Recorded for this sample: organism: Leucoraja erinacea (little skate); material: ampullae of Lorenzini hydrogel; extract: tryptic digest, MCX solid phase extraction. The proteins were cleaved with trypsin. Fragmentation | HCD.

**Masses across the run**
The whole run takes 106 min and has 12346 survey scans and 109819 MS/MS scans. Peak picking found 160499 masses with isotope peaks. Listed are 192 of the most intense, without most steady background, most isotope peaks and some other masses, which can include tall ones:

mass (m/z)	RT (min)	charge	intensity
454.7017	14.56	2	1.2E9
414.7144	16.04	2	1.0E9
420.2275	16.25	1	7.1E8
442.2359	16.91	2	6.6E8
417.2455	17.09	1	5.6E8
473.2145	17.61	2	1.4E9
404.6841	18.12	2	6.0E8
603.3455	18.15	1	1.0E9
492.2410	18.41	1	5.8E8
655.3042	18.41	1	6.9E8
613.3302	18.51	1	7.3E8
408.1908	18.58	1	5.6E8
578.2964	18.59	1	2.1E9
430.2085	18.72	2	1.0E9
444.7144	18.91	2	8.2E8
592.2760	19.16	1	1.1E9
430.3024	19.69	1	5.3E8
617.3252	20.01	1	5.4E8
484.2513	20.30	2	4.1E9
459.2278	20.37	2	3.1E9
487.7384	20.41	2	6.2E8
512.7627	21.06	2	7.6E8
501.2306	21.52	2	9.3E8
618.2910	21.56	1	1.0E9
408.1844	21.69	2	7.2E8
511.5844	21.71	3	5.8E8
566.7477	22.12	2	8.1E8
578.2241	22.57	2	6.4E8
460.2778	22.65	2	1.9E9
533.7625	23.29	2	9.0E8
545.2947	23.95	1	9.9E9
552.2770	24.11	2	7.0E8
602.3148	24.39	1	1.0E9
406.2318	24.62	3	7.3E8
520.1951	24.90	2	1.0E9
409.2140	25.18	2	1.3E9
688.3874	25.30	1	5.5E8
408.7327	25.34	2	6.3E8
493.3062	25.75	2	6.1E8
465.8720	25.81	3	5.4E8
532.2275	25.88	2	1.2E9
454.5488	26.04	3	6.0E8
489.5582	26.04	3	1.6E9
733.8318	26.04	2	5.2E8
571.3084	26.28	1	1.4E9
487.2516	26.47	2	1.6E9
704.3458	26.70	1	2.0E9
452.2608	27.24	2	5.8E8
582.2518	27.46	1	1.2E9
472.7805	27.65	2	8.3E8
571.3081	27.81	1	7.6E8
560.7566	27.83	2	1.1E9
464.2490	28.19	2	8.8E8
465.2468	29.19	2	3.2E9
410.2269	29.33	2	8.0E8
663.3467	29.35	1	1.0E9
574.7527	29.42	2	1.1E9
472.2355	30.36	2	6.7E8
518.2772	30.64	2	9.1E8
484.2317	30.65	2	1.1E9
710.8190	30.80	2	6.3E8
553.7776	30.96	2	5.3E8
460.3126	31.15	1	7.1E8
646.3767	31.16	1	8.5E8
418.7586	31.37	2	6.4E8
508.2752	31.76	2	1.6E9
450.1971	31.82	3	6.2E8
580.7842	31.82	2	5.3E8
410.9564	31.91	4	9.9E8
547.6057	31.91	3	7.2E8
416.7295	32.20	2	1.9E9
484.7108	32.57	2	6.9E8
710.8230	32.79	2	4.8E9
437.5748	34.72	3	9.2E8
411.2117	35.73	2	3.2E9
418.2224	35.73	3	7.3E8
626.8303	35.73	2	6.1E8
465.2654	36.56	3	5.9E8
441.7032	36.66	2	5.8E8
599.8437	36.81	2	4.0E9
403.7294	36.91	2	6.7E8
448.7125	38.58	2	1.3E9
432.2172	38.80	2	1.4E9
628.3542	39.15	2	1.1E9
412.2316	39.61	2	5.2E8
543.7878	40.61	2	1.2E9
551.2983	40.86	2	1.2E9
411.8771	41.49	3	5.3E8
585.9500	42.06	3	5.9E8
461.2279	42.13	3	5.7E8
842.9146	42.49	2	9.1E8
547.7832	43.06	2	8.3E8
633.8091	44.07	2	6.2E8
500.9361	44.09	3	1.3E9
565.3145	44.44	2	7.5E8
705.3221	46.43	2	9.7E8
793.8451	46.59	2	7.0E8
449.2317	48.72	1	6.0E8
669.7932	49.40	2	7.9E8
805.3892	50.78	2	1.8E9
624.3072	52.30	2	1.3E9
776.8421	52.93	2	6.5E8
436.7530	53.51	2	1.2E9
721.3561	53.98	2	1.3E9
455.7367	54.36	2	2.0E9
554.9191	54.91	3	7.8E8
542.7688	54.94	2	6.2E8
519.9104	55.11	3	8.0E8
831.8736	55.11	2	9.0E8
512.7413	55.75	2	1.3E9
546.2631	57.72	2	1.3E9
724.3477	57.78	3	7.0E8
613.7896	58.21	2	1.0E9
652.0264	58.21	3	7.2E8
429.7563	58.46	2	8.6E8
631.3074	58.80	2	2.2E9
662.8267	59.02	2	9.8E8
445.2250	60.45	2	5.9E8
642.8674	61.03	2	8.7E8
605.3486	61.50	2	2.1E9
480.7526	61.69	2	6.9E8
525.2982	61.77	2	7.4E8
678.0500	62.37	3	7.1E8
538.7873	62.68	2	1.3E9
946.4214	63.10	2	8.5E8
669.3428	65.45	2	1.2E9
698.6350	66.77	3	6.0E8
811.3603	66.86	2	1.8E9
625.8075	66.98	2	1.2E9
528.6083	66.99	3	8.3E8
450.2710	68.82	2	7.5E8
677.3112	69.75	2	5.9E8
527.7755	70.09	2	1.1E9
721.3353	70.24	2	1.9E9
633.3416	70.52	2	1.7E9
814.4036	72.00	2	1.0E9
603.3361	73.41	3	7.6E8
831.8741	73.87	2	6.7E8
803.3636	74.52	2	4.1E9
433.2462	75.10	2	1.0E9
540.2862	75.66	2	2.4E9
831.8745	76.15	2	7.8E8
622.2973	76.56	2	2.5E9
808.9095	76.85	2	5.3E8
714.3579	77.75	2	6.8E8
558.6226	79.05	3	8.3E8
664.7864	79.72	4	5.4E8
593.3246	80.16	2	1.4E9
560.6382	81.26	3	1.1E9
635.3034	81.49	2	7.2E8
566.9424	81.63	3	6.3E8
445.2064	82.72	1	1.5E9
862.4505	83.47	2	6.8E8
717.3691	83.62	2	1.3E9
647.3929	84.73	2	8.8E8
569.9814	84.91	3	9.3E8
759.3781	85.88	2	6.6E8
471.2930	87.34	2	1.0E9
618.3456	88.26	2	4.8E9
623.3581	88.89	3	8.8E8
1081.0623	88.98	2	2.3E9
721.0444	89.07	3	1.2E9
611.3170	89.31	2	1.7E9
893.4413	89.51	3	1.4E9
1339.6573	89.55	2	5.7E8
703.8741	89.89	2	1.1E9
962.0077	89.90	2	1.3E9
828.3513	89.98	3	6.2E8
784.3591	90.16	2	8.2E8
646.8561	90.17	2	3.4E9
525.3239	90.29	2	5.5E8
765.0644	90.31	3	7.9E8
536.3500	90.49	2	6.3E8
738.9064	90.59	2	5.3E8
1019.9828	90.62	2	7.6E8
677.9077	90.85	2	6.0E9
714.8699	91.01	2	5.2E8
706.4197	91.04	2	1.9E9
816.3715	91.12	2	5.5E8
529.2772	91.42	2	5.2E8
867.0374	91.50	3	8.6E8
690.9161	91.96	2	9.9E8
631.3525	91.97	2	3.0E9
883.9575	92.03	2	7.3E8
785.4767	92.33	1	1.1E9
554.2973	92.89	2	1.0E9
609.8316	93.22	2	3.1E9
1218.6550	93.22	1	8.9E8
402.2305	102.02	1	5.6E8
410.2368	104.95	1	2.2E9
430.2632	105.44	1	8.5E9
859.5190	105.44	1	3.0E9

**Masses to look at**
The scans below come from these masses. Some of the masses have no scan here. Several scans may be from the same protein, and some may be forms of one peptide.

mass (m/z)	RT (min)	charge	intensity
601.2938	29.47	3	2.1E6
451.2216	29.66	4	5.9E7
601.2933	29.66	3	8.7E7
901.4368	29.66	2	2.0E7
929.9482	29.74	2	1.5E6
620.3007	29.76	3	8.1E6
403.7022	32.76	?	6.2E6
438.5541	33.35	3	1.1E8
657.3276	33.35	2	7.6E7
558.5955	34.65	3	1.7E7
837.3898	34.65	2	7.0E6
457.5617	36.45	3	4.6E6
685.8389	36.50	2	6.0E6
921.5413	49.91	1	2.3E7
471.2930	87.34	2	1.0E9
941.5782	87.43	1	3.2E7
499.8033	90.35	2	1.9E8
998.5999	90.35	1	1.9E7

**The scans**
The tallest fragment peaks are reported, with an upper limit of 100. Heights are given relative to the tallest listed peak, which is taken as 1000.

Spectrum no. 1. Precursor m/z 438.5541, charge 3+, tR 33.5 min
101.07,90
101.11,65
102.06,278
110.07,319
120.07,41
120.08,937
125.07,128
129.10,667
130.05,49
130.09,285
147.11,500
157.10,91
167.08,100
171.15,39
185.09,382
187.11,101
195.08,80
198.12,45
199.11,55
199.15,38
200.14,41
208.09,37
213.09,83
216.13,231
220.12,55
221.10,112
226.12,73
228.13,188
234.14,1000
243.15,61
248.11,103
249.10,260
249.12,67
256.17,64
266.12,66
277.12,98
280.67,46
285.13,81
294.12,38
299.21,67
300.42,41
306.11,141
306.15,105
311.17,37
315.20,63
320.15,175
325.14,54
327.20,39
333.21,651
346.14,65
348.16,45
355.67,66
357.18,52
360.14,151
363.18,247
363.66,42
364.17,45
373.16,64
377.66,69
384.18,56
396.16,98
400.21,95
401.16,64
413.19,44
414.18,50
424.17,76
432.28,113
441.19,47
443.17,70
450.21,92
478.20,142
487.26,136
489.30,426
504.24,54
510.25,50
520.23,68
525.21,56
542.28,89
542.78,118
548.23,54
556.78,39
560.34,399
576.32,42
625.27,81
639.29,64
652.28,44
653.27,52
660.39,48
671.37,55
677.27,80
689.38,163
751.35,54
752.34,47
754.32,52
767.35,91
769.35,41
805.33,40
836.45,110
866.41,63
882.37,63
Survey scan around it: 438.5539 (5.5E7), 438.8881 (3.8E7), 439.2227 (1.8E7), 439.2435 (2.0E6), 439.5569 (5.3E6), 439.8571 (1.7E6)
What each peak is:
147.11 → y(1)
234.14 → y(2)
333.21 → y(3)
432.28 → y(4)
489.30 → y(5)
560.34 → y(6)
280.67 → y(6)(2+)
689.38 → y(7)
836.45 → y(8)
487.26 → y(9)(2+)
400.21 → y(11)(3+)
213.09 → b(2)
478.20 → b(4)
625.27 → b(5)
754.32 → b(6)
377.66 → b(6)(2+)
882.37 → b(8)
129.10 → y(1)-H2O
130.09 → y(1)-NH3
216.13 → y(2)-H2O
315.20 → y(3)-H2O
671.37 → y(7)-H2O
542.28 → y(10)-H2O(2+)
542.78 → y(10)-NH3(2+)
195.08 → b(2)-H2O
185.09 → a(2)
450.21 → a(4)
157.10 → int(GV)
171.15 → int(VV-CO)
187.11 → int(VS)
198.12 → int(PQ-CO)
199.15 → int(VV)
226.12 → int(PQ)
228.13 → int(AGV)
249.12 → int(FE-CO)
256.17 → int(GVV)
266.12 → int(QH)
277.12 → int(FE)
285.13 → int(HF)
327.20 → int(AGVV)
348.16 → int(FEA)
357.18 → int(EAGV)
363.18 → int(PQH)
396.16 → int(HFE-H2O)
414.18 → int(HFE)
510.25 → int(PQHF)
639.29 → int(PQHFE)
101.07 → imm Q
101.11 → imm K
102.06 → imm E
110.07 → imm H
120.08 → imm F
Assignment: DPQHFEAGVVSK 99%
Source protein: Transcobalamin 1 (TCN1, A0A0B4UD87, Leucoraja erinaceus)

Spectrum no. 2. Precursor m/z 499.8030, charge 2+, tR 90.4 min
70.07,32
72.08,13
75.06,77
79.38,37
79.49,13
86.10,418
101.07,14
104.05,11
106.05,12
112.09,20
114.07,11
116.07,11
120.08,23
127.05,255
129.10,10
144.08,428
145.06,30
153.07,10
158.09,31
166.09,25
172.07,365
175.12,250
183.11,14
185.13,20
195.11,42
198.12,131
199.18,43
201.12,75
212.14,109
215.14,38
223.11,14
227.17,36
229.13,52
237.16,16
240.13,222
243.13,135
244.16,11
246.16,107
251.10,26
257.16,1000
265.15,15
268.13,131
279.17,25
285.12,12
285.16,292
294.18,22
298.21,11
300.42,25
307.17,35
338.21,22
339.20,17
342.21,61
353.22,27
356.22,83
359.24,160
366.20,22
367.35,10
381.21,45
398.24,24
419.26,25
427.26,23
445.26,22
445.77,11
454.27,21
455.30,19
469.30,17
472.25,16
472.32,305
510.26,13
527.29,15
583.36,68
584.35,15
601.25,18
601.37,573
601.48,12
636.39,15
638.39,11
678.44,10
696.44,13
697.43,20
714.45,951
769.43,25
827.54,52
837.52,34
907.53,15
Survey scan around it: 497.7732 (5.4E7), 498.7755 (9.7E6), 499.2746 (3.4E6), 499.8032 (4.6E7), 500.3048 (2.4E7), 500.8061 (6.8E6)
What each peak is:
175.12 → y(1)
246.16 → y(2)
359.24 → y(3)
472.32 → y(4)
601.37 → y(5)
714.45 → y(6)
827.54 → y(7)
172.07 → b(1)
285.16 → b(2)
398.24 → b(3)
527.29 → b(4)
158.09 → y(1)-NH3
229.13 → y(2)-NH3
342.21 → y(3)-NH3
455.30 → y(4)-NH3
583.36 → y(5)-H2O
696.44 → y(6)-H2O
697.43 → y(6)-NH3
268.13 → b(2)-NH3
381.21 → b(3)-NH3
510.26 → b(4)-NH3
144.08 → a(1)
257.16 → a(2)
185.13 → int(LA)
199.18 → int(LL-CO)
215.14 → int(LE-CO)
227.17 → int(LL)
243.13 → int(LE)
298.21 → int(ILA)
338.21 → int(LLE-H2O)
356.22 → int(LLE)
427.26 → int(EILA)
469.30 → int(LLEI)
86.10 → imm L/I
112.09 → imm R-NH3
Assignment: (+57.02)-NLLEILAR 80%; or anything else 20%
Source protein: Transcobalamin 1 (TCN1, A0A0B4UD87, Leucoraja erinaceus), if the peptide is right

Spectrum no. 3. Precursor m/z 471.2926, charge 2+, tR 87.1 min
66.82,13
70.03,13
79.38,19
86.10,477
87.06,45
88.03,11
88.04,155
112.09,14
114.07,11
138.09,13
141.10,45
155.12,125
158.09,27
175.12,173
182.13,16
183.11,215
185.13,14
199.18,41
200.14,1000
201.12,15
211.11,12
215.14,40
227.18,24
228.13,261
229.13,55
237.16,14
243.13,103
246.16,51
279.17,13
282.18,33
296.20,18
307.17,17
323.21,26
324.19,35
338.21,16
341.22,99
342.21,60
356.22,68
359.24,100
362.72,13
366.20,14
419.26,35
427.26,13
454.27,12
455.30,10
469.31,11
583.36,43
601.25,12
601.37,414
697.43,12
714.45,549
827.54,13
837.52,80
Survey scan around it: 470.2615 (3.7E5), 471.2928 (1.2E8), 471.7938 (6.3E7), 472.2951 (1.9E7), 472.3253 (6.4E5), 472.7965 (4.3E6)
What each peak is:
175.12 → y(1)
246.16 → y(2)
359.24 → y(3)
601.37 → y(5)
714.45 → y(6)
827.54 → y(7)
228.13 → b(2)
341.22 → b(3)
158.09 → y(1)-NH3
229.13 → y(2)-NH3
342.21 → y(3)-NH3
455.30 → y(4)-NH3
697.43 → y(6)-NH3
211.11 → b(2)-NH3
323.21 → b(3)-H2O
324.19 → b(3)-NH3
87.06 → a(1)
200.14 → a(2)
185.13 → int(LA)
199.18 → int(LL-CO)
215.14 → int(LE-CO)
227.18 → int(LL)
243.13 → int(LE)
338.21 → int(LLE-H2O)
356.22 → int(LLE)
427.26 → int(EILA)
86.10 → imm L/I
112.09 → imm R-NH3
Assignment: NLLEILAR 99%
Source protein: Transcobalamin 1 (TCN1, A0A0B4UD87, Leucoraja erinaceus)

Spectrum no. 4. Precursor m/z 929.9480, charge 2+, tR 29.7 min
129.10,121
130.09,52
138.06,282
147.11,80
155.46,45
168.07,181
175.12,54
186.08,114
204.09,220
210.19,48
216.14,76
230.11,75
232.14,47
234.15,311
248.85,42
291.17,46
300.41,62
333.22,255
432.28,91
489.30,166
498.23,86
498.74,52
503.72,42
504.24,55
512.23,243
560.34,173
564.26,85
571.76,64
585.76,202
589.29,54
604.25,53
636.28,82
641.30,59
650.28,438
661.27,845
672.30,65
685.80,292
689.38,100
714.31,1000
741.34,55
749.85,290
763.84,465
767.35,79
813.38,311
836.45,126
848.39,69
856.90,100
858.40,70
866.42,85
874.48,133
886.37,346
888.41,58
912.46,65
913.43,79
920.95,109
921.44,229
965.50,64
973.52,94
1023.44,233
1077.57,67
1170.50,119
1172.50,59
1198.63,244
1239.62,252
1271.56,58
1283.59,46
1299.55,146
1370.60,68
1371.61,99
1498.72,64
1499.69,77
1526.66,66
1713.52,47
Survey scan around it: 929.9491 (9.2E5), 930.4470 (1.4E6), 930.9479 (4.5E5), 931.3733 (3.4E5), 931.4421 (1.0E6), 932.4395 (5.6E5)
Relative to scan 1, the neutral mass is about 545.24 Da heavier. The peaks in common include scan 1's y(1), y(2), y(3), y(4), y(5), y(6), y(7) and y(8). Shifted by that mass, divided by the ion's charge: that scan's b(4) to 1023.44 (b(8) here), b(5) to 1170.50 (b(9) here), b(6) to 1299.55 (b(10) here), b(6)(2+) to 650.28 (b(10)(2+) here).
What each peak is:
147.11 → y(1)
234.15 → y(2)
333.22 → y(3)
432.28 → y(4)
489.30 → y(5)
560.34 → y(6)
689.38 → y(7)
836.45 → y(8)
973.52 → y(9)
1198.63 → y(11)
230.11 → b(2)
661.27 → b(5)
886.37 → b(7)
1023.44 → b(8)
512.23 → b(8)(2+)
1170.50 → b(9)
585.76 → b(9)(2+)
1299.55 → b(10)
650.28 → b(10)(2+)
1370.60 → b(11)
685.80 → b(11)(2+)
714.31 → b(12)(2+)
1526.66 → b(13)
763.84 → b(13)(2+)
813.38 → b(14)(2+)
856.90 → b(15)(2+)
129.10 → y(1)-H2O
130.09 → y(1)-NH3
216.14 → y(2)-H2O
503.72 → b(8)-NH3(2+)
848.39 → b(15)-NH3(2+)
1271.56 → a(10)
920.95 → precursor-H2O(2+)
921.44 → precursor-NH3(2+)
Assignment: (+57.02)-ATC(+57.02)RDPQHFEAGVVSK 65%; or anything else 35%
Source protein: Transcobalamin 1 (TCN1, A0A0B4UD87, Leucoraja erinaceus), if the peptide is right

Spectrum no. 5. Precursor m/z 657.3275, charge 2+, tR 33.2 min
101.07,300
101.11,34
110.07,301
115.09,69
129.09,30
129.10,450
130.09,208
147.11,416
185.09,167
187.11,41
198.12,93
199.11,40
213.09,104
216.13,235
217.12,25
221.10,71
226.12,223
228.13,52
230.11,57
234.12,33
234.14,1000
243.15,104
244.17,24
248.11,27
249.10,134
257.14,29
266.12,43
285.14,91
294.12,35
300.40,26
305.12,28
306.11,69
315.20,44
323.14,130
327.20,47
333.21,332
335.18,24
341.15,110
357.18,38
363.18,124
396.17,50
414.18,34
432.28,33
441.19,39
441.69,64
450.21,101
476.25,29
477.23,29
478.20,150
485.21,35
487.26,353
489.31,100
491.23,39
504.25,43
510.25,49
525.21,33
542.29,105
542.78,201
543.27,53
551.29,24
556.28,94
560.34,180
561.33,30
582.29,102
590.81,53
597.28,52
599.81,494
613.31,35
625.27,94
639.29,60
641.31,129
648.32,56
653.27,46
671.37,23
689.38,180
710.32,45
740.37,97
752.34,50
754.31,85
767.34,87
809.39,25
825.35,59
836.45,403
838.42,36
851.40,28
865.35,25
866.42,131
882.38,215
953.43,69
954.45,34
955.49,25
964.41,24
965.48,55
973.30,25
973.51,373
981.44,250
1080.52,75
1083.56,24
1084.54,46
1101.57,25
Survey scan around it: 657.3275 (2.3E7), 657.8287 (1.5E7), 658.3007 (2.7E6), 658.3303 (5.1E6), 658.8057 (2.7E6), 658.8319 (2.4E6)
Same neutral mass as scan 1, at another charge and at about the same time. Shared peaks include scan 1's y(2), y(3), y(4), y(5), y(6), y(7), y(8) and y(9)(2+).
What each peak is:
147.11 → y(1)
234.14 → y(2)
333.21 → y(3)
432.28 → y(4)
489.31 → y(5)
560.34 → y(6)
689.38 → y(7)
836.45 → y(8)
973.51 → y(9)
487.26 → y(9)(2+)
1101.57 → y(10)
551.29 → y(10)(2+)
599.81 → y(11)(2+)
213.09 → b(2)
341.15 → b(3)
478.20 → b(4)
625.27 → b(5)
754.31 → b(6)
825.35 → b(7)
882.38 → b(8)
441.69 → b(8)(2+)
981.44 → b(9)
491.23 → b(9)(2+)
1080.52 → b(10)
129.10 → y(1)-H2O
130.09 → y(1)-NH3
216.13 → y(2)-H2O
217.12 → y(2)-NH3
315.20 → y(3)-H2O
671.37 → y(7)-H2O
955.49 → y(9)-H2O
1083.56 → y(10)-H2O
1084.54 → y(10)-NH3
542.78 → y(10)-NH3(2+)
590.81 → y(11)-H2O(2+)
323.14 → b(3)-H2O
865.35 → b(8)-NH3
964.41 → b(9)-NH3
185.09 → a(2)
450.21 → a(4)
597.28 → a(5)
648.32 → precursor-H2O(2+)
187.11 → int(VS)
198.12 → int(PQ-CO)
226.12 → int(PQ)
228.13 → int(AGV)
257.14 → int(HF-CO)
266.12 → int(QH)
285.14 → int(HF)
327.20 → int(AGVV)
357.18 → int(EAGV)
363.18 → int(PQH)
396.17 → int(HFE-H2O)
414.18 → int(HFE)
485.21 → int(HFEA)
510.25 → int(PQHF)
639.29 → int(PQHFE)
710.32 → int(PQHFEA)
101.07 → imm Q
101.11 → imm K
110.07 → imm H
Assignment: DPQHFEAGVVSK 99%
Source protein: Transcobalamin 1 (TCN1, A0A0B4UD87, Leucoraja erinaceus)

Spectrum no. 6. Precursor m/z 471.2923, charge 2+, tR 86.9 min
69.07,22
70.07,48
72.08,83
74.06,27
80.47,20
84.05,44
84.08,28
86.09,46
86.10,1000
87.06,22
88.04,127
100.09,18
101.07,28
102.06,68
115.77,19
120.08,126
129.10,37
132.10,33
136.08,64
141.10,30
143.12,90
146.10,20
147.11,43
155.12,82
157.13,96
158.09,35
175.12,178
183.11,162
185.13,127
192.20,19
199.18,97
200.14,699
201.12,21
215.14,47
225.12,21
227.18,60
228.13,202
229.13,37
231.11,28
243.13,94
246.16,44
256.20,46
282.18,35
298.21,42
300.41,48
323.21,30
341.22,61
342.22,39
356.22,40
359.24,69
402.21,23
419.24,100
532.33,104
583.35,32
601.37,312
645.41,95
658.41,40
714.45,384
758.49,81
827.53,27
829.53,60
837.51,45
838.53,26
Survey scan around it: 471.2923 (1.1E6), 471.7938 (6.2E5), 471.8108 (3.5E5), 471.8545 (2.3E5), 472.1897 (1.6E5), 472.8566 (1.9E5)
Same precursor as scan 3 and at about the same time. Shared peaks include that scan's b(2), b(3), y(1), y(2), y(3), y(5), y(6) and y(7).
What each peak is:
175.12 → y(1)
246.16 → y(2)
359.24 → y(3)
601.37 → y(5)
714.45 → y(6)
827.53 → y(7)
228.13 → b(2)
341.22 → b(3)
158.09 → y(1)-NH3
229.13 → y(2)-NH3
342.22 → y(3)-NH3
323.21 → b(3)-H2O
87.06 → a(1)
200.14 → a(2)
157.13 → int(LA-CO)
185.13 → int(LA)
199.18 → int(LL-CO)
215.14 → int(LE-CO)
225.12 → int(LE-H2O)
227.18 → int(LL)
243.13 → int(LE)
298.21 → int(ILA)
356.22 → int(LLE)
84.05 → imm E-H2O
86.10 → imm L/I
102.06 → imm E
Assignment: NLLEILAR 98%
Source protein: Transcobalamin 1 (TCN1, A0A0B4UD87, Leucoraja erinaceus)

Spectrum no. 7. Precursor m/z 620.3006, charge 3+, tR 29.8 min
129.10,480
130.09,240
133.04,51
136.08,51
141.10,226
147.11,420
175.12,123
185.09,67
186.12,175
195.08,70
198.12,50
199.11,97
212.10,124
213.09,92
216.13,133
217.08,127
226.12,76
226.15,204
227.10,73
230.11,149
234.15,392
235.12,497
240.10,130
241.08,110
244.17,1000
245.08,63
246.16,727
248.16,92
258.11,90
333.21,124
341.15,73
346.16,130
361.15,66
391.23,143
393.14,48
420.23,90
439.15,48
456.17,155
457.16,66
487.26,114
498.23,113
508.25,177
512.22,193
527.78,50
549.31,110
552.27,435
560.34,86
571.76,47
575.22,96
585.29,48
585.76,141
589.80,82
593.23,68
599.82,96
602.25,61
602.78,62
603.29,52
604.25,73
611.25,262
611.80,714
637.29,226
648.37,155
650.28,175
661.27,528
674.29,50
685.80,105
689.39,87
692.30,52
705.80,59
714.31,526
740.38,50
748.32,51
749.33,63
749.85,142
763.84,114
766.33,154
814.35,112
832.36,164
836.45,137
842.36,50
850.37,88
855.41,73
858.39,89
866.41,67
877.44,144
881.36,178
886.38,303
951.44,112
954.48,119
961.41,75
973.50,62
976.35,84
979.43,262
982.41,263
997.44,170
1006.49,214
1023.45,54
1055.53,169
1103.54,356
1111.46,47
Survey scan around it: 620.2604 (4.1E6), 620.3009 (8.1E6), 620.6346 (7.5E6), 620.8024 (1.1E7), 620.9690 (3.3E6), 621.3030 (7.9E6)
Against scan 1, this peptide measures about 545.24 Da heavier. The peaks in common include that scan's y(1), y(2), y(3), y(6), y(7), y(8) and y(9)(2+). Moved by the same mass, divided by the ion's charge: that scan's b(4) to 1023.45 (b(8) here), b(6)(2+) to 650.28 (b(10)(2+) here).
What each peak is:
147.11 → y(1)
234.15 → y(2)
333.21 → y(3)
560.34 → y(6)
689.39 → y(7)
836.45 → y(8)
973.50 → y(9)
487.26 → y(9)(2+)
599.82 → y(11)(2+)
230.11 → b(2)
661.27 → b(5)
886.38 → b(7)
1023.45 → b(8)
512.22 → b(8)(2+)
585.76 → b(9)(2+)
650.28 → b(10)(2+)
685.80 → b(11)(2+)
714.31 → b(12)(2+)
763.84 → b(13)(2+)
129.10 → y(1)-H2O
130.09 → y(1)-NH3
216.13 → y(2)-H2O
212.10 → b(2)-H2O
705.80 → b(12)-NH3(2+)
858.39 → a(7)
240.10 → int(EAG-H2O)
258.11 → int(EAG)
341.15 → int(DPQ)
133.04 → imm C(cam)
Assignment: (+57.02)-ATC(+57.02)RDPQHFEAGVVSK 70%; or anything else 30%
Source protein: Transcobalamin 1 (TCN1, A0A0B4UD87, Leucoraja erinaceus), if the peptide is right

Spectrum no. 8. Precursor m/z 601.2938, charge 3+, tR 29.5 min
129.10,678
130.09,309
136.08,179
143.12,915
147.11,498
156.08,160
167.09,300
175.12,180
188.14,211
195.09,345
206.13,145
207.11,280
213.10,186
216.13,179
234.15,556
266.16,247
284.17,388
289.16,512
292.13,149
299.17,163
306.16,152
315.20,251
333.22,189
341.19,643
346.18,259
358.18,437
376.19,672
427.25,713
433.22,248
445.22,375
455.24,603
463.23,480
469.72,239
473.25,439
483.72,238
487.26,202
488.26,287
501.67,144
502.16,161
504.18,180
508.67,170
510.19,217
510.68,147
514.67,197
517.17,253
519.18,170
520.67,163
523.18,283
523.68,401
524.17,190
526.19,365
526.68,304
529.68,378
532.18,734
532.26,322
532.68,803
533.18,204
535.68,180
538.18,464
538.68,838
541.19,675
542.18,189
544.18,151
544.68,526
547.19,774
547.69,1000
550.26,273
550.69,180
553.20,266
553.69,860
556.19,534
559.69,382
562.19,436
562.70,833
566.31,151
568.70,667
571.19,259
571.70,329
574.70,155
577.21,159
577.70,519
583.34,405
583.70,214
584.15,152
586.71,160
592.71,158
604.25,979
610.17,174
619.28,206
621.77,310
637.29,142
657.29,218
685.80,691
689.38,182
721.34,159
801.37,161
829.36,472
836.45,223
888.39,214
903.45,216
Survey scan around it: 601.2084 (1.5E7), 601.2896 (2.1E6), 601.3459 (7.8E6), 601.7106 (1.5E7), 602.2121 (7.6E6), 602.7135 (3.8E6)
Compared with scan 1, this peptide measures about 488.22 Da heavier. Recurring here: that scan's y(1), y(2), y(3), y(7), y(8) and y(9)(2+). Moved by the same mass, divided by the ion's charge: that scan's b(6)(2+) to 621.77 (b(10)(2+) here).
What each peak is:
147.11 → y(1)
234.15 → y(2)
333.22 → y(3)
689.38 → y(7)
836.45 → y(8)
487.26 → y(9)(2+)
604.25 → b(5)
829.36 → b(7)
483.72 → b(8)(2+)
621.77 → b(10)(2+)
657.29 → b(11)(2+)
685.80 → b(12)(2+)
129.10 → y(1)-H2O
130.09 → y(1)-NH3
216.13 → y(2)-H2O
315.20 → y(3)-H2O
801.37 → a(7)
Assignment: ATC(+57.02)RDPQHFEAGVVSK 99%
Source protein: Transcobalamin 1 (TCN1, A0A0B4UD87, Leucoraja erinaceus)

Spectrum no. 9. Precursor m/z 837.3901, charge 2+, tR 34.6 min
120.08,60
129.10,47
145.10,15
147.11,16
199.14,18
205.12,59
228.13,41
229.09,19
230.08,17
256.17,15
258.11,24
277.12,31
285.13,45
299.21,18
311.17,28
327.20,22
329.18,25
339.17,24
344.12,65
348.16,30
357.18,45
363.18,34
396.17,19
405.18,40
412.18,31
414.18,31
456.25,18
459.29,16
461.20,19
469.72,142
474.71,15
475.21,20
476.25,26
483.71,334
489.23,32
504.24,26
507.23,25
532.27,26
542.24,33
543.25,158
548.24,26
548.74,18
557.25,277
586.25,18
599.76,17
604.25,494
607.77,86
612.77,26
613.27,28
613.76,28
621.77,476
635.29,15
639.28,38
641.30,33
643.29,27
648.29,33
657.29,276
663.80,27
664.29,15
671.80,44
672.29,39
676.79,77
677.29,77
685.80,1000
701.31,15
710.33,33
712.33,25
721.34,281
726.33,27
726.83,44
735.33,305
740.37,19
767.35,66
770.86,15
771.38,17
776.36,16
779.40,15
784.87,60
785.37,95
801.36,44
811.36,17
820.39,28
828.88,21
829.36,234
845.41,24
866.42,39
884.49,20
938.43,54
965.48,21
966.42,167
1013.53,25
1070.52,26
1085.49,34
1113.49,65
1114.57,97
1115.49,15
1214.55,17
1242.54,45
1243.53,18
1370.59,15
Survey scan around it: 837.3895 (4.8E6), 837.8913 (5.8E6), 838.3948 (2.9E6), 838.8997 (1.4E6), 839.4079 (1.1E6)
Against scan 8, this peptide measures about 128.09 Da lighter. The peaks in common include that scan's b(5), b(7), b(8)(2+), b(10)(2+), b(11)(2+) and b(12)(2+). Moved by the same mass: scan 8's y(3) to 205.12 (y(2) here).
What each peak is:
205.12 → y(2)
845.41 → y(8)
1070.52 → y(10)
489.23 → b(4)
604.25 → b(5)
701.31 → b(6)
829.36 → b(7)
966.42 → b(8)
483.71 → b(8)(2+)
1113.49 → b(9)
557.25 → b(9)(2+)
1242.54 → b(10)
621.77 → b(10)(2+)
657.29 → b(11)(2+)
1370.59 → b(12)
685.80 → b(12)(2+)
735.33 → b(13)(2+)
784.87 → b(14)(2+)
586.25 → b(5)-H2O
474.71 → b(8)-H2O(2+)
475.21 → b(8)-NH3(2+)
548.24 → b(9)-H2O(2+)
548.74 → b(9)-NH3(2+)
612.77 → b(10)-H2O(2+)
648.29 → b(11)-H2O(2+)
676.79 → b(12)-H2O(2+)
677.29 → b(12)-NH3(2+)
726.33 → b(13)-H2O(2+)
726.83 → b(13)-NH3(2+)
776.36 → b(14)-NH3(2+)
145.10 → a(2)
801.36 → a(7)
938.43 → a(8)
1085.49 → a(9)
828.88 → precursor-NH3(2+)
199.14 → int(VV)
228.13 → int(AGV)
256.17 → int(GVV)
258.11 → int(EAG)
277.12 → int(FE)
285.13 → int(HF)
327.20 → int(AGVV)
348.16 → int(FEA)
357.18 → int(EAGV)
363.18 → int(PQH)
396.17 → int(HFE-H2O)
405.18 → int(FEAG)
414.18 → int(HFE)
542.24 → int(QHFE)
639.28 → int(PQHFE)
710.33 → int(PQHFEA)
120.08 → imm F
613.27 → b(10)-H2O(2+) isotope
785.37 → b(14)(2+) isotope
Assignment: ATC(+57.02)RDPQHFEAGVVS 99%
Source protein: Transcobalamin 1 (TCN1, A0A0B4UD87, Leucoraja erinaceus)

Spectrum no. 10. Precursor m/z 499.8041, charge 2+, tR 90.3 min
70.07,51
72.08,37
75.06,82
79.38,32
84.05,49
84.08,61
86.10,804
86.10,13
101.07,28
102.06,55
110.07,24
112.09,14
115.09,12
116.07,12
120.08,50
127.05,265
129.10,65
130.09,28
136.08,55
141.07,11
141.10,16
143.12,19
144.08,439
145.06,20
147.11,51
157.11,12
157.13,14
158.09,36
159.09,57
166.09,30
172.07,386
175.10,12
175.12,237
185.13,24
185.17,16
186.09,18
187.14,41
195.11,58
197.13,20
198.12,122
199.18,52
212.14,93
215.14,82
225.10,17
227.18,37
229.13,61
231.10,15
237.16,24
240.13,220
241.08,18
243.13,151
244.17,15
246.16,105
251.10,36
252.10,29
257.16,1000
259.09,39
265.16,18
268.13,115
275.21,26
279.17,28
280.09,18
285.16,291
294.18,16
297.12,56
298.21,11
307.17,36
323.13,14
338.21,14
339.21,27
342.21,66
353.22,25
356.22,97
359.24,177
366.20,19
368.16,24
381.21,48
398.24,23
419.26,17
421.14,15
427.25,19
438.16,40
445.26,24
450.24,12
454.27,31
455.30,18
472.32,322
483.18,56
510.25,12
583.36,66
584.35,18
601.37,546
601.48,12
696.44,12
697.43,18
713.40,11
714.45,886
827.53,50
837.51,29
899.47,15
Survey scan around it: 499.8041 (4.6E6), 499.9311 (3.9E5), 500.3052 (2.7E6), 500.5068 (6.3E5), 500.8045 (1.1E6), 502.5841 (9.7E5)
Compared with scan 3, this peptide measures about 57.02 Da heavier. The peaks in common include scan 3's y(1), y(2), y(3), y(5), y(6) and y(7). Moved by the same mass: that scan's b(2) to 285.16, b(3) to 398.24.
What each peak is:
175.12 → y(1)
246.16 → y(2)
359.24 → y(3)
472.32 → y(4)
601.37 → y(5)
714.45 → y(6)
827.53 → y(7)
172.07 → b(1)
285.16 → b(2)
398.24 → b(3)
157.11 → y(1)-H2O
158.09 → y(1)-NH3
229.13 → y(2)-NH3
342.21 → y(3)-NH3
455.30 → y(4)-NH3
583.36 → y(5)-H2O
696.44 → y(6)-H2O
697.43 → y(6)-NH3
268.13 → b(2)-NH3
381.21 → b(3)-NH3
144.08 → a(1)
257.16 → a(2)
157.13 → int(LA-CO)
185.13 → int(LA)
199.18 → int(LL-CO)
215.14 → int(LE-CO)
227.18 → int(LL)
243.13 → int(LE)
298.21 → int(ILA)
338.21 → int(LLE-H2O)
356.22 → int(LLE)
427.25 → int(EILA)
84.05 → imm E-H2O
86.10 → imm L/I
102.06 → imm E
112.09 → imm R-NH3
Assignment: (+57.02)-NLLEILAR 85%; or anything else 15%
Source protein: Transcobalamin 1 (TCN1, A0A0B4UD87, Leucoraja erinaceus)

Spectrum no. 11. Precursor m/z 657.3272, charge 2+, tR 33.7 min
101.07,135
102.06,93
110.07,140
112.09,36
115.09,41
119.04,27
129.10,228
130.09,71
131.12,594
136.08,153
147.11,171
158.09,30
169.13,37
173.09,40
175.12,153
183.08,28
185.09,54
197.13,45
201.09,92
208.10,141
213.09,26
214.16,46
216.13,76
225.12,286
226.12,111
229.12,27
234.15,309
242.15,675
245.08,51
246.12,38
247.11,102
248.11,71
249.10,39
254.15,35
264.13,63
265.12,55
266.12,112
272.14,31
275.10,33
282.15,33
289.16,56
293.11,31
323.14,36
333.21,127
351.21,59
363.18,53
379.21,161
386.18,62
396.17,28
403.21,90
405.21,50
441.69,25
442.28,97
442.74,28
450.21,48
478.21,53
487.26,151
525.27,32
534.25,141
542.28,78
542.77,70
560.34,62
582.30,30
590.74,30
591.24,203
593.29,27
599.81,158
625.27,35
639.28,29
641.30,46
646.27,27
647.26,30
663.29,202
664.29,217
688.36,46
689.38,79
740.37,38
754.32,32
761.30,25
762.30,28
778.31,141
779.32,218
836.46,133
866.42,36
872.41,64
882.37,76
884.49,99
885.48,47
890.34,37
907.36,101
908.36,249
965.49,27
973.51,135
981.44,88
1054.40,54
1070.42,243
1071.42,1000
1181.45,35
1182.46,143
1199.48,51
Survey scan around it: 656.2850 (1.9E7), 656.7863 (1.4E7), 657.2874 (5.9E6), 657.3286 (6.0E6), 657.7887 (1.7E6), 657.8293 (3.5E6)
The same precursor as scan 5. The peaks in common include that scan's y(2), y(3), y(6), y(7), y(8), y(9), y(9)(2+) and y(11)(2+).
What each peak is:
147.11 → y(1)
234.15 → y(2)
333.21 → y(3)
560.34 → y(6)
689.38 → y(7)
836.46 → y(8)
973.51 → y(9)
487.26 → y(9)(2+)
599.81 → y(11)(2+)
213.09 → b(2)
478.21 → b(4)
625.27 → b(5)
754.32 → b(6)
882.37 → b(8)
441.69 → b(8)(2+)
981.44 → b(9)
129.10 → y(1)-H2O
130.09 → y(1)-NH3
216.13 → y(2)-H2O
542.28 → y(10)-H2O(2+)
542.77 → y(10)-NH3(2+)
323.14 → b(3)-H2O
185.09 → a(2)
450.21 → a(4)
363.18 → int(PQH)
101.07 → imm Q
102.06 → imm E
110.07 → imm H
Assignment: DPQHFEAGVVSK 99%
Source protein: Transcobalamin 1 (TCN1, A0A0B4UD87, Leucoraja erinaceus)

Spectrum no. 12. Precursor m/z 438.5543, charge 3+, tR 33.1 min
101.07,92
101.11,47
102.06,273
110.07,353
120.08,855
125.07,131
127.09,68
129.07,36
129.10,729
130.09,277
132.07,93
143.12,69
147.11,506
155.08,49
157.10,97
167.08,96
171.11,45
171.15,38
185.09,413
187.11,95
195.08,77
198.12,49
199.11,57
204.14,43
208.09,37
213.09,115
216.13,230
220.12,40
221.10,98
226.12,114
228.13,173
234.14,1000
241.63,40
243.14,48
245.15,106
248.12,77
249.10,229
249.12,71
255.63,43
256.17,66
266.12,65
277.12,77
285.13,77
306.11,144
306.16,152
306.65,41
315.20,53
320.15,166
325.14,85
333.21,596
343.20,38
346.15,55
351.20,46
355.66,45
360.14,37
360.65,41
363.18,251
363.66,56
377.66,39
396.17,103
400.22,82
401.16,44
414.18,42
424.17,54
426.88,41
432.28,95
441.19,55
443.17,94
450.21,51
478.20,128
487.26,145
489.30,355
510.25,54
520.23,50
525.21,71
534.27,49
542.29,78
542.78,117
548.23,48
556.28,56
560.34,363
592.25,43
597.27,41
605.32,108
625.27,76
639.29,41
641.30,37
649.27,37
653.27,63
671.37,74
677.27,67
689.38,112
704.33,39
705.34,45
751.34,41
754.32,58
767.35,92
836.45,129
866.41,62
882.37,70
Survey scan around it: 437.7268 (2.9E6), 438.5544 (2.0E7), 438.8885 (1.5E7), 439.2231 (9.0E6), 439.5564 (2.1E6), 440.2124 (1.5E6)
The same precursor as scan 1 and at about the same time. Recurring here: that scan's y(2), y(3), y(4), y(5), y(6), y(7), y(8) and y(9)(2+).
What each peak is:
147.11 → y(1)
234.14 → y(2)
333.21 → y(3)
432.28 → y(4)
489.30 → y(5)
560.34 → y(6)
689.38 → y(7)
836.45 → y(8)
487.26 → y(9)(2+)
213.09 → b(2)
478.20 → b(4)
625.27 → b(5)
754.32 → b(6)
377.66 → b(6)(2+)
882.37 → b(8)
129.10 → y(1)-H2O
130.09 → y(1)-NH3
216.13 → y(2)-H2O
315.20 → y(3)-H2O
671.37 → y(7)-H2O
542.78 → y(10)-NH3(2+)
195.08 → b(2)-H2O
185.09 → a(2)
450.21 → a(4)
129.07 → int(AG)
157.10 → int(GV)
187.11 → int(VS)
198.12 → int(PQ-CO)
226.12 → int(PQ)
228.13 → int(AGV)
249.12 → int(FE-CO)
256.17 → int(GVV)
266.12 → int(QH)
277.12 → int(FE)
285.13 → int(HF)
343.20 → int(GVVS)
363.18 → int(PQH)
396.17 → int(HFE-H2O)
414.18 → int(HFE)
510.25 → int(PQHF)
639.29 → int(PQHFE)
101.07 → imm Q
101.11 → imm K
102.06 → imm E
110.07 → imm H
120.08 → imm F
Assignment: DPQHFEAGVVSK 99%
Source protein: Transcobalamin 1 (TCN1, A0A0B4UD87, Leucoraja erinaceus)

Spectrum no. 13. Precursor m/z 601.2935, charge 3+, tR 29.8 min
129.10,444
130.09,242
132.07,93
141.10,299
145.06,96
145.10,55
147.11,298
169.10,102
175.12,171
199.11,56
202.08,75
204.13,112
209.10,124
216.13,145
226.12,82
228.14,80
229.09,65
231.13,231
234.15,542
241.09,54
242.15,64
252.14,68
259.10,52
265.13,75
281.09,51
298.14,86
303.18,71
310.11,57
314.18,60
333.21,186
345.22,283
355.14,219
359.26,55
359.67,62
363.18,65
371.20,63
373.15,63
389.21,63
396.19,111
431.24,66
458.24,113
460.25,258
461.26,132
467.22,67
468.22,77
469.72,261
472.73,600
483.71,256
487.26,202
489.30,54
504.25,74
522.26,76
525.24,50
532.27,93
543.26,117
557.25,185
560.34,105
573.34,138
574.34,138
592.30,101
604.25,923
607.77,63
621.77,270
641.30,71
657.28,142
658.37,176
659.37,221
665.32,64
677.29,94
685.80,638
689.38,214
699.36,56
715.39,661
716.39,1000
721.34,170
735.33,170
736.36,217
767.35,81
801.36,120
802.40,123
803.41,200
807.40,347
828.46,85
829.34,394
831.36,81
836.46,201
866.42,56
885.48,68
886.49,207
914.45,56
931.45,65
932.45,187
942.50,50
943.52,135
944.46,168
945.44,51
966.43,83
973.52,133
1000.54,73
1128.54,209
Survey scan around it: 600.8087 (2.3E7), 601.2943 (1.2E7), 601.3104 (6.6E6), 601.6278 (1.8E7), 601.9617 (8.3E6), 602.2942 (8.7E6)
The same precursor as scan 8 and at about the same time. Shared peaks include that scan's b(11)(2+), b(12)(2+), y(1), y(2), y(3), y(7), y(8) and y(9)(2+).
What each peak is:
147.11 → y(1)
234.15 → y(2)
333.21 → y(3)
489.30 → y(5)
560.34 → y(6)
689.38 → y(7)
836.46 → y(8)
973.52 → y(9)
487.26 → y(9)(2+)
604.25 → b(5)
966.43 → b(8)
483.71 → b(8)(2+)
557.25 → b(9)(2+)
621.77 → b(10)(2+)
657.28 → b(11)(2+)
685.80 → b(12)(2+)
735.33 → b(13)(2+)
129.10 → y(1)-H2O
130.09 → y(1)-NH3
216.13 → y(2)-H2O
677.29 → b(12)-NH3(2+)
145.10 → a(2)
228.14 → int(AGV)
363.18 → int(PQH)
Assignment: ATC(+57.02)RDPQHFEAGVVSK 99%
Source protein: Transcobalamin 1 (TCN1, A0A0B4UD87, Leucoraja erinaceus)

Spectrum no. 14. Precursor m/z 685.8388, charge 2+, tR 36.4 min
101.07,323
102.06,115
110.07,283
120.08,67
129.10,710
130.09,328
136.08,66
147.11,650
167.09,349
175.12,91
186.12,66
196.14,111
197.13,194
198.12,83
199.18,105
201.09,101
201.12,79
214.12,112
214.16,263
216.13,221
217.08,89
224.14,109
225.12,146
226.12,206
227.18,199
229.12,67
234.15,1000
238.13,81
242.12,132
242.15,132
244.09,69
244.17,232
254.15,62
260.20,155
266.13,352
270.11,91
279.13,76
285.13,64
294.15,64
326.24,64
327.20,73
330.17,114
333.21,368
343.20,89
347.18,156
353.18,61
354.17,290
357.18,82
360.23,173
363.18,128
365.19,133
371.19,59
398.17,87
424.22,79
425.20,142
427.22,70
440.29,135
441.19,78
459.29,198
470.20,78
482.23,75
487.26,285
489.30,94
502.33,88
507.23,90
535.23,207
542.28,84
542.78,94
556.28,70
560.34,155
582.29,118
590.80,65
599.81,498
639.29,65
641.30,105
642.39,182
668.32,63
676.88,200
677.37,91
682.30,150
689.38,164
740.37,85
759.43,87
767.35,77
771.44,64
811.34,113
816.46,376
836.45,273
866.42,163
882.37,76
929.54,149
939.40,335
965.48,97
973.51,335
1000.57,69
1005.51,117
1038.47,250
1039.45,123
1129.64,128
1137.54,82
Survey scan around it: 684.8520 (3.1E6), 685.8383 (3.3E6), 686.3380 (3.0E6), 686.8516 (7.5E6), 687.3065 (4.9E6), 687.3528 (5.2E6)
Compared with scan 12, the neutral mass is about 57.02 Da heavier. The peaks in common include scan 12's y(1), y(2), y(3), y(5), y(6), y(7), y(8) and y(9)(2+). Shifted by that mass: scan 12's b(2) to 270.11, b(4) to 535.23, b(5) to 682.30, b(6) to 811.34, b(8) to 939.40.
What each peak is:
147.11 → y(1)
234.15 → y(2)
333.21 → y(3)
489.30 → y(5)
560.34 → y(6)
689.38 → y(7)
836.45 → y(8)
973.51 → y(9)
487.26 → y(9)(2+)
599.81 → y(11)(2+)
270.11 → b(2)
398.17 → b(3)
535.23 → b(4)
682.30 → b(5)
811.34 → b(6)
882.37 → b(7)
939.40 → b(8)
470.20 → b(8)(2+)
1038.47 → b(9)
1137.54 → b(10)
129.10 → y(1)-H2O
130.09 → y(1)-NH3
216.13 → y(2)-H2O
542.28 → y(10)-H2O(2+)
542.78 → y(10)-NH3(2+)
590.80 → y(11)-H2O(2+)
242.12 → a(2)
507.23 → a(4)
198.12 → int(PQ-CO)
201.09 → int(EA)
226.12 → int(PQ)
238.13 → int(QH-CO)
266.13 → int(QH)
285.13 → int(HF)
327.20 → int(AGVV)
343.20 → int(GVVS)
357.18 → int(EAGV)
363.18 → int(PQH)
639.29 → int(PQHFE)
101.07 → imm Q
102.06 → imm E
110.07 → imm H
120.08 → imm F
Assignment: (+57.02)-DPQHFEAGVVSK 90%
Source protein: Transcobalamin 1 (TCN1, A0A0B4UD87, Leucoraja erinaceus)

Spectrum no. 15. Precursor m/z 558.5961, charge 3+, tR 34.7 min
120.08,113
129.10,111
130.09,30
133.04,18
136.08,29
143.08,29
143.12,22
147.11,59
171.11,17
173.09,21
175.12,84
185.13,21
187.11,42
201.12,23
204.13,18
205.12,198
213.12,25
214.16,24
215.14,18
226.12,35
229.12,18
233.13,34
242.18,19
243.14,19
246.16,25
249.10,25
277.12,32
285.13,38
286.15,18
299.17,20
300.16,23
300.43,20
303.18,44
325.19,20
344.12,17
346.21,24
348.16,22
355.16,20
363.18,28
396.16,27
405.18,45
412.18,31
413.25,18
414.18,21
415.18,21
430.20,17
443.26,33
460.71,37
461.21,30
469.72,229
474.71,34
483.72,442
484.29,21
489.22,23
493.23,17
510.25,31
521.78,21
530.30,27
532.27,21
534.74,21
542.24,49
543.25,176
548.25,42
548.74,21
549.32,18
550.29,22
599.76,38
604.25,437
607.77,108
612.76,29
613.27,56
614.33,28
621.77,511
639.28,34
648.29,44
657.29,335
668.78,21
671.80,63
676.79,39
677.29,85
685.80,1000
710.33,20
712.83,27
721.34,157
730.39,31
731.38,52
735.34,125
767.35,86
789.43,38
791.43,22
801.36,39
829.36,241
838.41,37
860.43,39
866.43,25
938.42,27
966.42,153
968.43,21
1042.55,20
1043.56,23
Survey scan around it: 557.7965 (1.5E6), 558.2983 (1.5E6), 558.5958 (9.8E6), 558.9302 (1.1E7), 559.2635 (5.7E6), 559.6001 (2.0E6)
The same neutral mass as scan 9, at another charge and at about the same time. Recurring here: scan 9's b(7), b(8), b(8)(2+), b(10)(2+), b(11)(2+), b(12)(2+), b(13)(2+) and y(2).
What each peak is:
205.12 → y(2)
173.09 → b(2)
489.22 → b(4)
604.25 → b(5)
829.36 → b(7)
415.18 → b(7)(2+)
966.42 → b(8)
483.72 → b(8)(2+)
621.77 → b(10)(2+)
657.29 → b(11)(2+)
685.80 → b(12)(2+)
735.34 → b(13)(2+)
187.11 → y(2)-H2O
474.71 → b(8)-H2O(2+)
548.25 → b(9)-H2O(2+)
548.74 → b(9)-NH3(2+)
612.76 → b(10)-H2O(2+)
648.29 → b(11)-H2O(2+)
676.79 → b(12)-H2O(2+)
677.29 → b(12)-NH3(2+)
226.12 → int(PQ)
277.12 → int(FE)
285.13 → int(HF)
348.16 → int(FEA)
363.18 → int(PQH)
396.16 → int(HFE-H2O)
405.18 → int(FEAG)
414.18 → int(HFE)
510.25 → int(PQHF)
710.33 → int(PQHFEA)
120.08 → imm F
133.04 → imm C(cam)
Assignment: ATC(+57.02)RDPQHFEAGVVS 99%
Source protein: Transcobalamin 1 (TCN1, A0A0B4UD87, Leucoraja erinaceus)

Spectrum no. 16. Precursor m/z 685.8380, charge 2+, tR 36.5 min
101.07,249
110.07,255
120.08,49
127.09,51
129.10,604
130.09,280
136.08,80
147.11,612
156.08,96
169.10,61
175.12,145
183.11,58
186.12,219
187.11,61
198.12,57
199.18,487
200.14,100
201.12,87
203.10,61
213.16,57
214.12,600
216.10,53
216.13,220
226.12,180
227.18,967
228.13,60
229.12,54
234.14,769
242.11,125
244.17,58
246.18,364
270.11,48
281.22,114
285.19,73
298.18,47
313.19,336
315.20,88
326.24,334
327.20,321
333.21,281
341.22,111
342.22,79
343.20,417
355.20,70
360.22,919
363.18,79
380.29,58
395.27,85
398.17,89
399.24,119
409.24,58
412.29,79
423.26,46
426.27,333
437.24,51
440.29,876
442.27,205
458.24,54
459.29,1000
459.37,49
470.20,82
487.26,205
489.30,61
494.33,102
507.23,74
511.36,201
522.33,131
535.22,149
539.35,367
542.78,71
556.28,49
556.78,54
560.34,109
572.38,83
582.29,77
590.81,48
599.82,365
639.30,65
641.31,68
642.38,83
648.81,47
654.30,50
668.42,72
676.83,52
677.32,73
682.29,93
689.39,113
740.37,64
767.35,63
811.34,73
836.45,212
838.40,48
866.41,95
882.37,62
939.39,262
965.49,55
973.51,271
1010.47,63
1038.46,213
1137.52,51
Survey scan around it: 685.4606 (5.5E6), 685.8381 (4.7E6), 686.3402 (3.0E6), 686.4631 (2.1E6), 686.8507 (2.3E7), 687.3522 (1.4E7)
Same precursor as scan 14 and at about the same time. Recurring here: that scan's y(3), y(5), y(6), y(7), y(8), y(9), y(9)(2+) and y(11)(2+).
What each peak is:
147.11 → y(1)
234.14 → y(2)
333.21 → y(3)
489.30 → y(5)
560.34 → y(6)
689.39 → y(7)
836.45 → y(8)
973.51 → y(9)
487.26 → y(9)(2+)
599.82 → y(11)(2+)
270.11 → b(2)
398.17 → b(3)
535.22 → b(4)
682.29 → b(5)
811.34 → b(6)
882.37 → b(7)
939.39 → b(8)
470.20 → b(8)(2+)
1038.46 → b(9)
1137.52 → b(10)
129.10 → y(1)-H2O
130.09 → y(1)-NH3
216.13 → y(2)-H2O
315.20 → y(3)-H2O
542.78 → y(10)-NH3(2+)
590.81 → y(11)-H2O(2+)
242.11 → a(2)
507.23 → a(4)
654.30 → a(5)
1010.47 → a(9)
676.83 → precursor-H2O(2+)
677.32 → precursor-NH3(2+)
228.13 → int(AGV)
327.20 → int(AGVV)
343.20 → int(GVVS)
363.18 → int(PQH)
101.07 → imm Q
110.07 → imm H
120.08 → imm F
Assignment: (+57.02)-DPQHFEAGVVSK 85%; or anything else 15%
Source protein: Transcobalamin 1 (TCN1, A0A0B4UD87, Leucoraja erinaceus)

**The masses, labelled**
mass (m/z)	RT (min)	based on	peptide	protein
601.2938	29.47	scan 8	ATC(+57.02)RDPQHFEAGVVSK	TCN1
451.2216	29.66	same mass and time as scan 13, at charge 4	ATC(+57.02)RDPQHFEAGVVSK	TCN1
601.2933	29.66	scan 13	ATC(+57.02)RDPQHFEAGVVSK	TCN1
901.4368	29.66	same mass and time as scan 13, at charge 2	ATC(+57.02)RDPQHFEAGVVSK	TCN1
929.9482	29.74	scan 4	(+57.02)-ATC(+57.02)RDPQHFEAGVVSK (uncertain)	TCN1, if the peptide is right
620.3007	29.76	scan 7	(+57.02)-ATC(+57.02)RDPQHFEAGVVSK (uncertain)	TCN1, if the peptide is right
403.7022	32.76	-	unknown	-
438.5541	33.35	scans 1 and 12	DPQHFEAGVVSK	TCN1
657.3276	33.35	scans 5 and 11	DPQHFEAGVVSK	TCN1
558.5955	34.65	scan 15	ATC(+57.02)RDPQHFEAGVVS	TCN1
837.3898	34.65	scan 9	ATC(+57.02)RDPQHFEAGVVS	TCN1
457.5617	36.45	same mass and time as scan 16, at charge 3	(+57.02)-DPQHFEAGVVSK	TCN1
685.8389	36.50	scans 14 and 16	(+57.02)-DPQHFEAGVVSK	TCN1
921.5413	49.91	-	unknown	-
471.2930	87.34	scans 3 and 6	NLLEILAR	TCN1
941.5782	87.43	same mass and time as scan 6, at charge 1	NLLEILAR	TCN1
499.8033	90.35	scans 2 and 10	(+57.02)-NLLEILAR	TCN1
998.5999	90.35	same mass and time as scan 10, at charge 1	(+57.02)-NLLEILAR	TCN1

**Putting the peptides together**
- Scans 1, 3, 5, 6, 8, 9, 10, 11, 12, 13, 14, 15 and 16: 4 peptides of Transcobalamin 1 (TCN1, A0A0B4UD87, Leucoraja erinaceus). These scans cover residues 99-122 of its 417 residues. Scans 2, 4 and 7 may belong here too.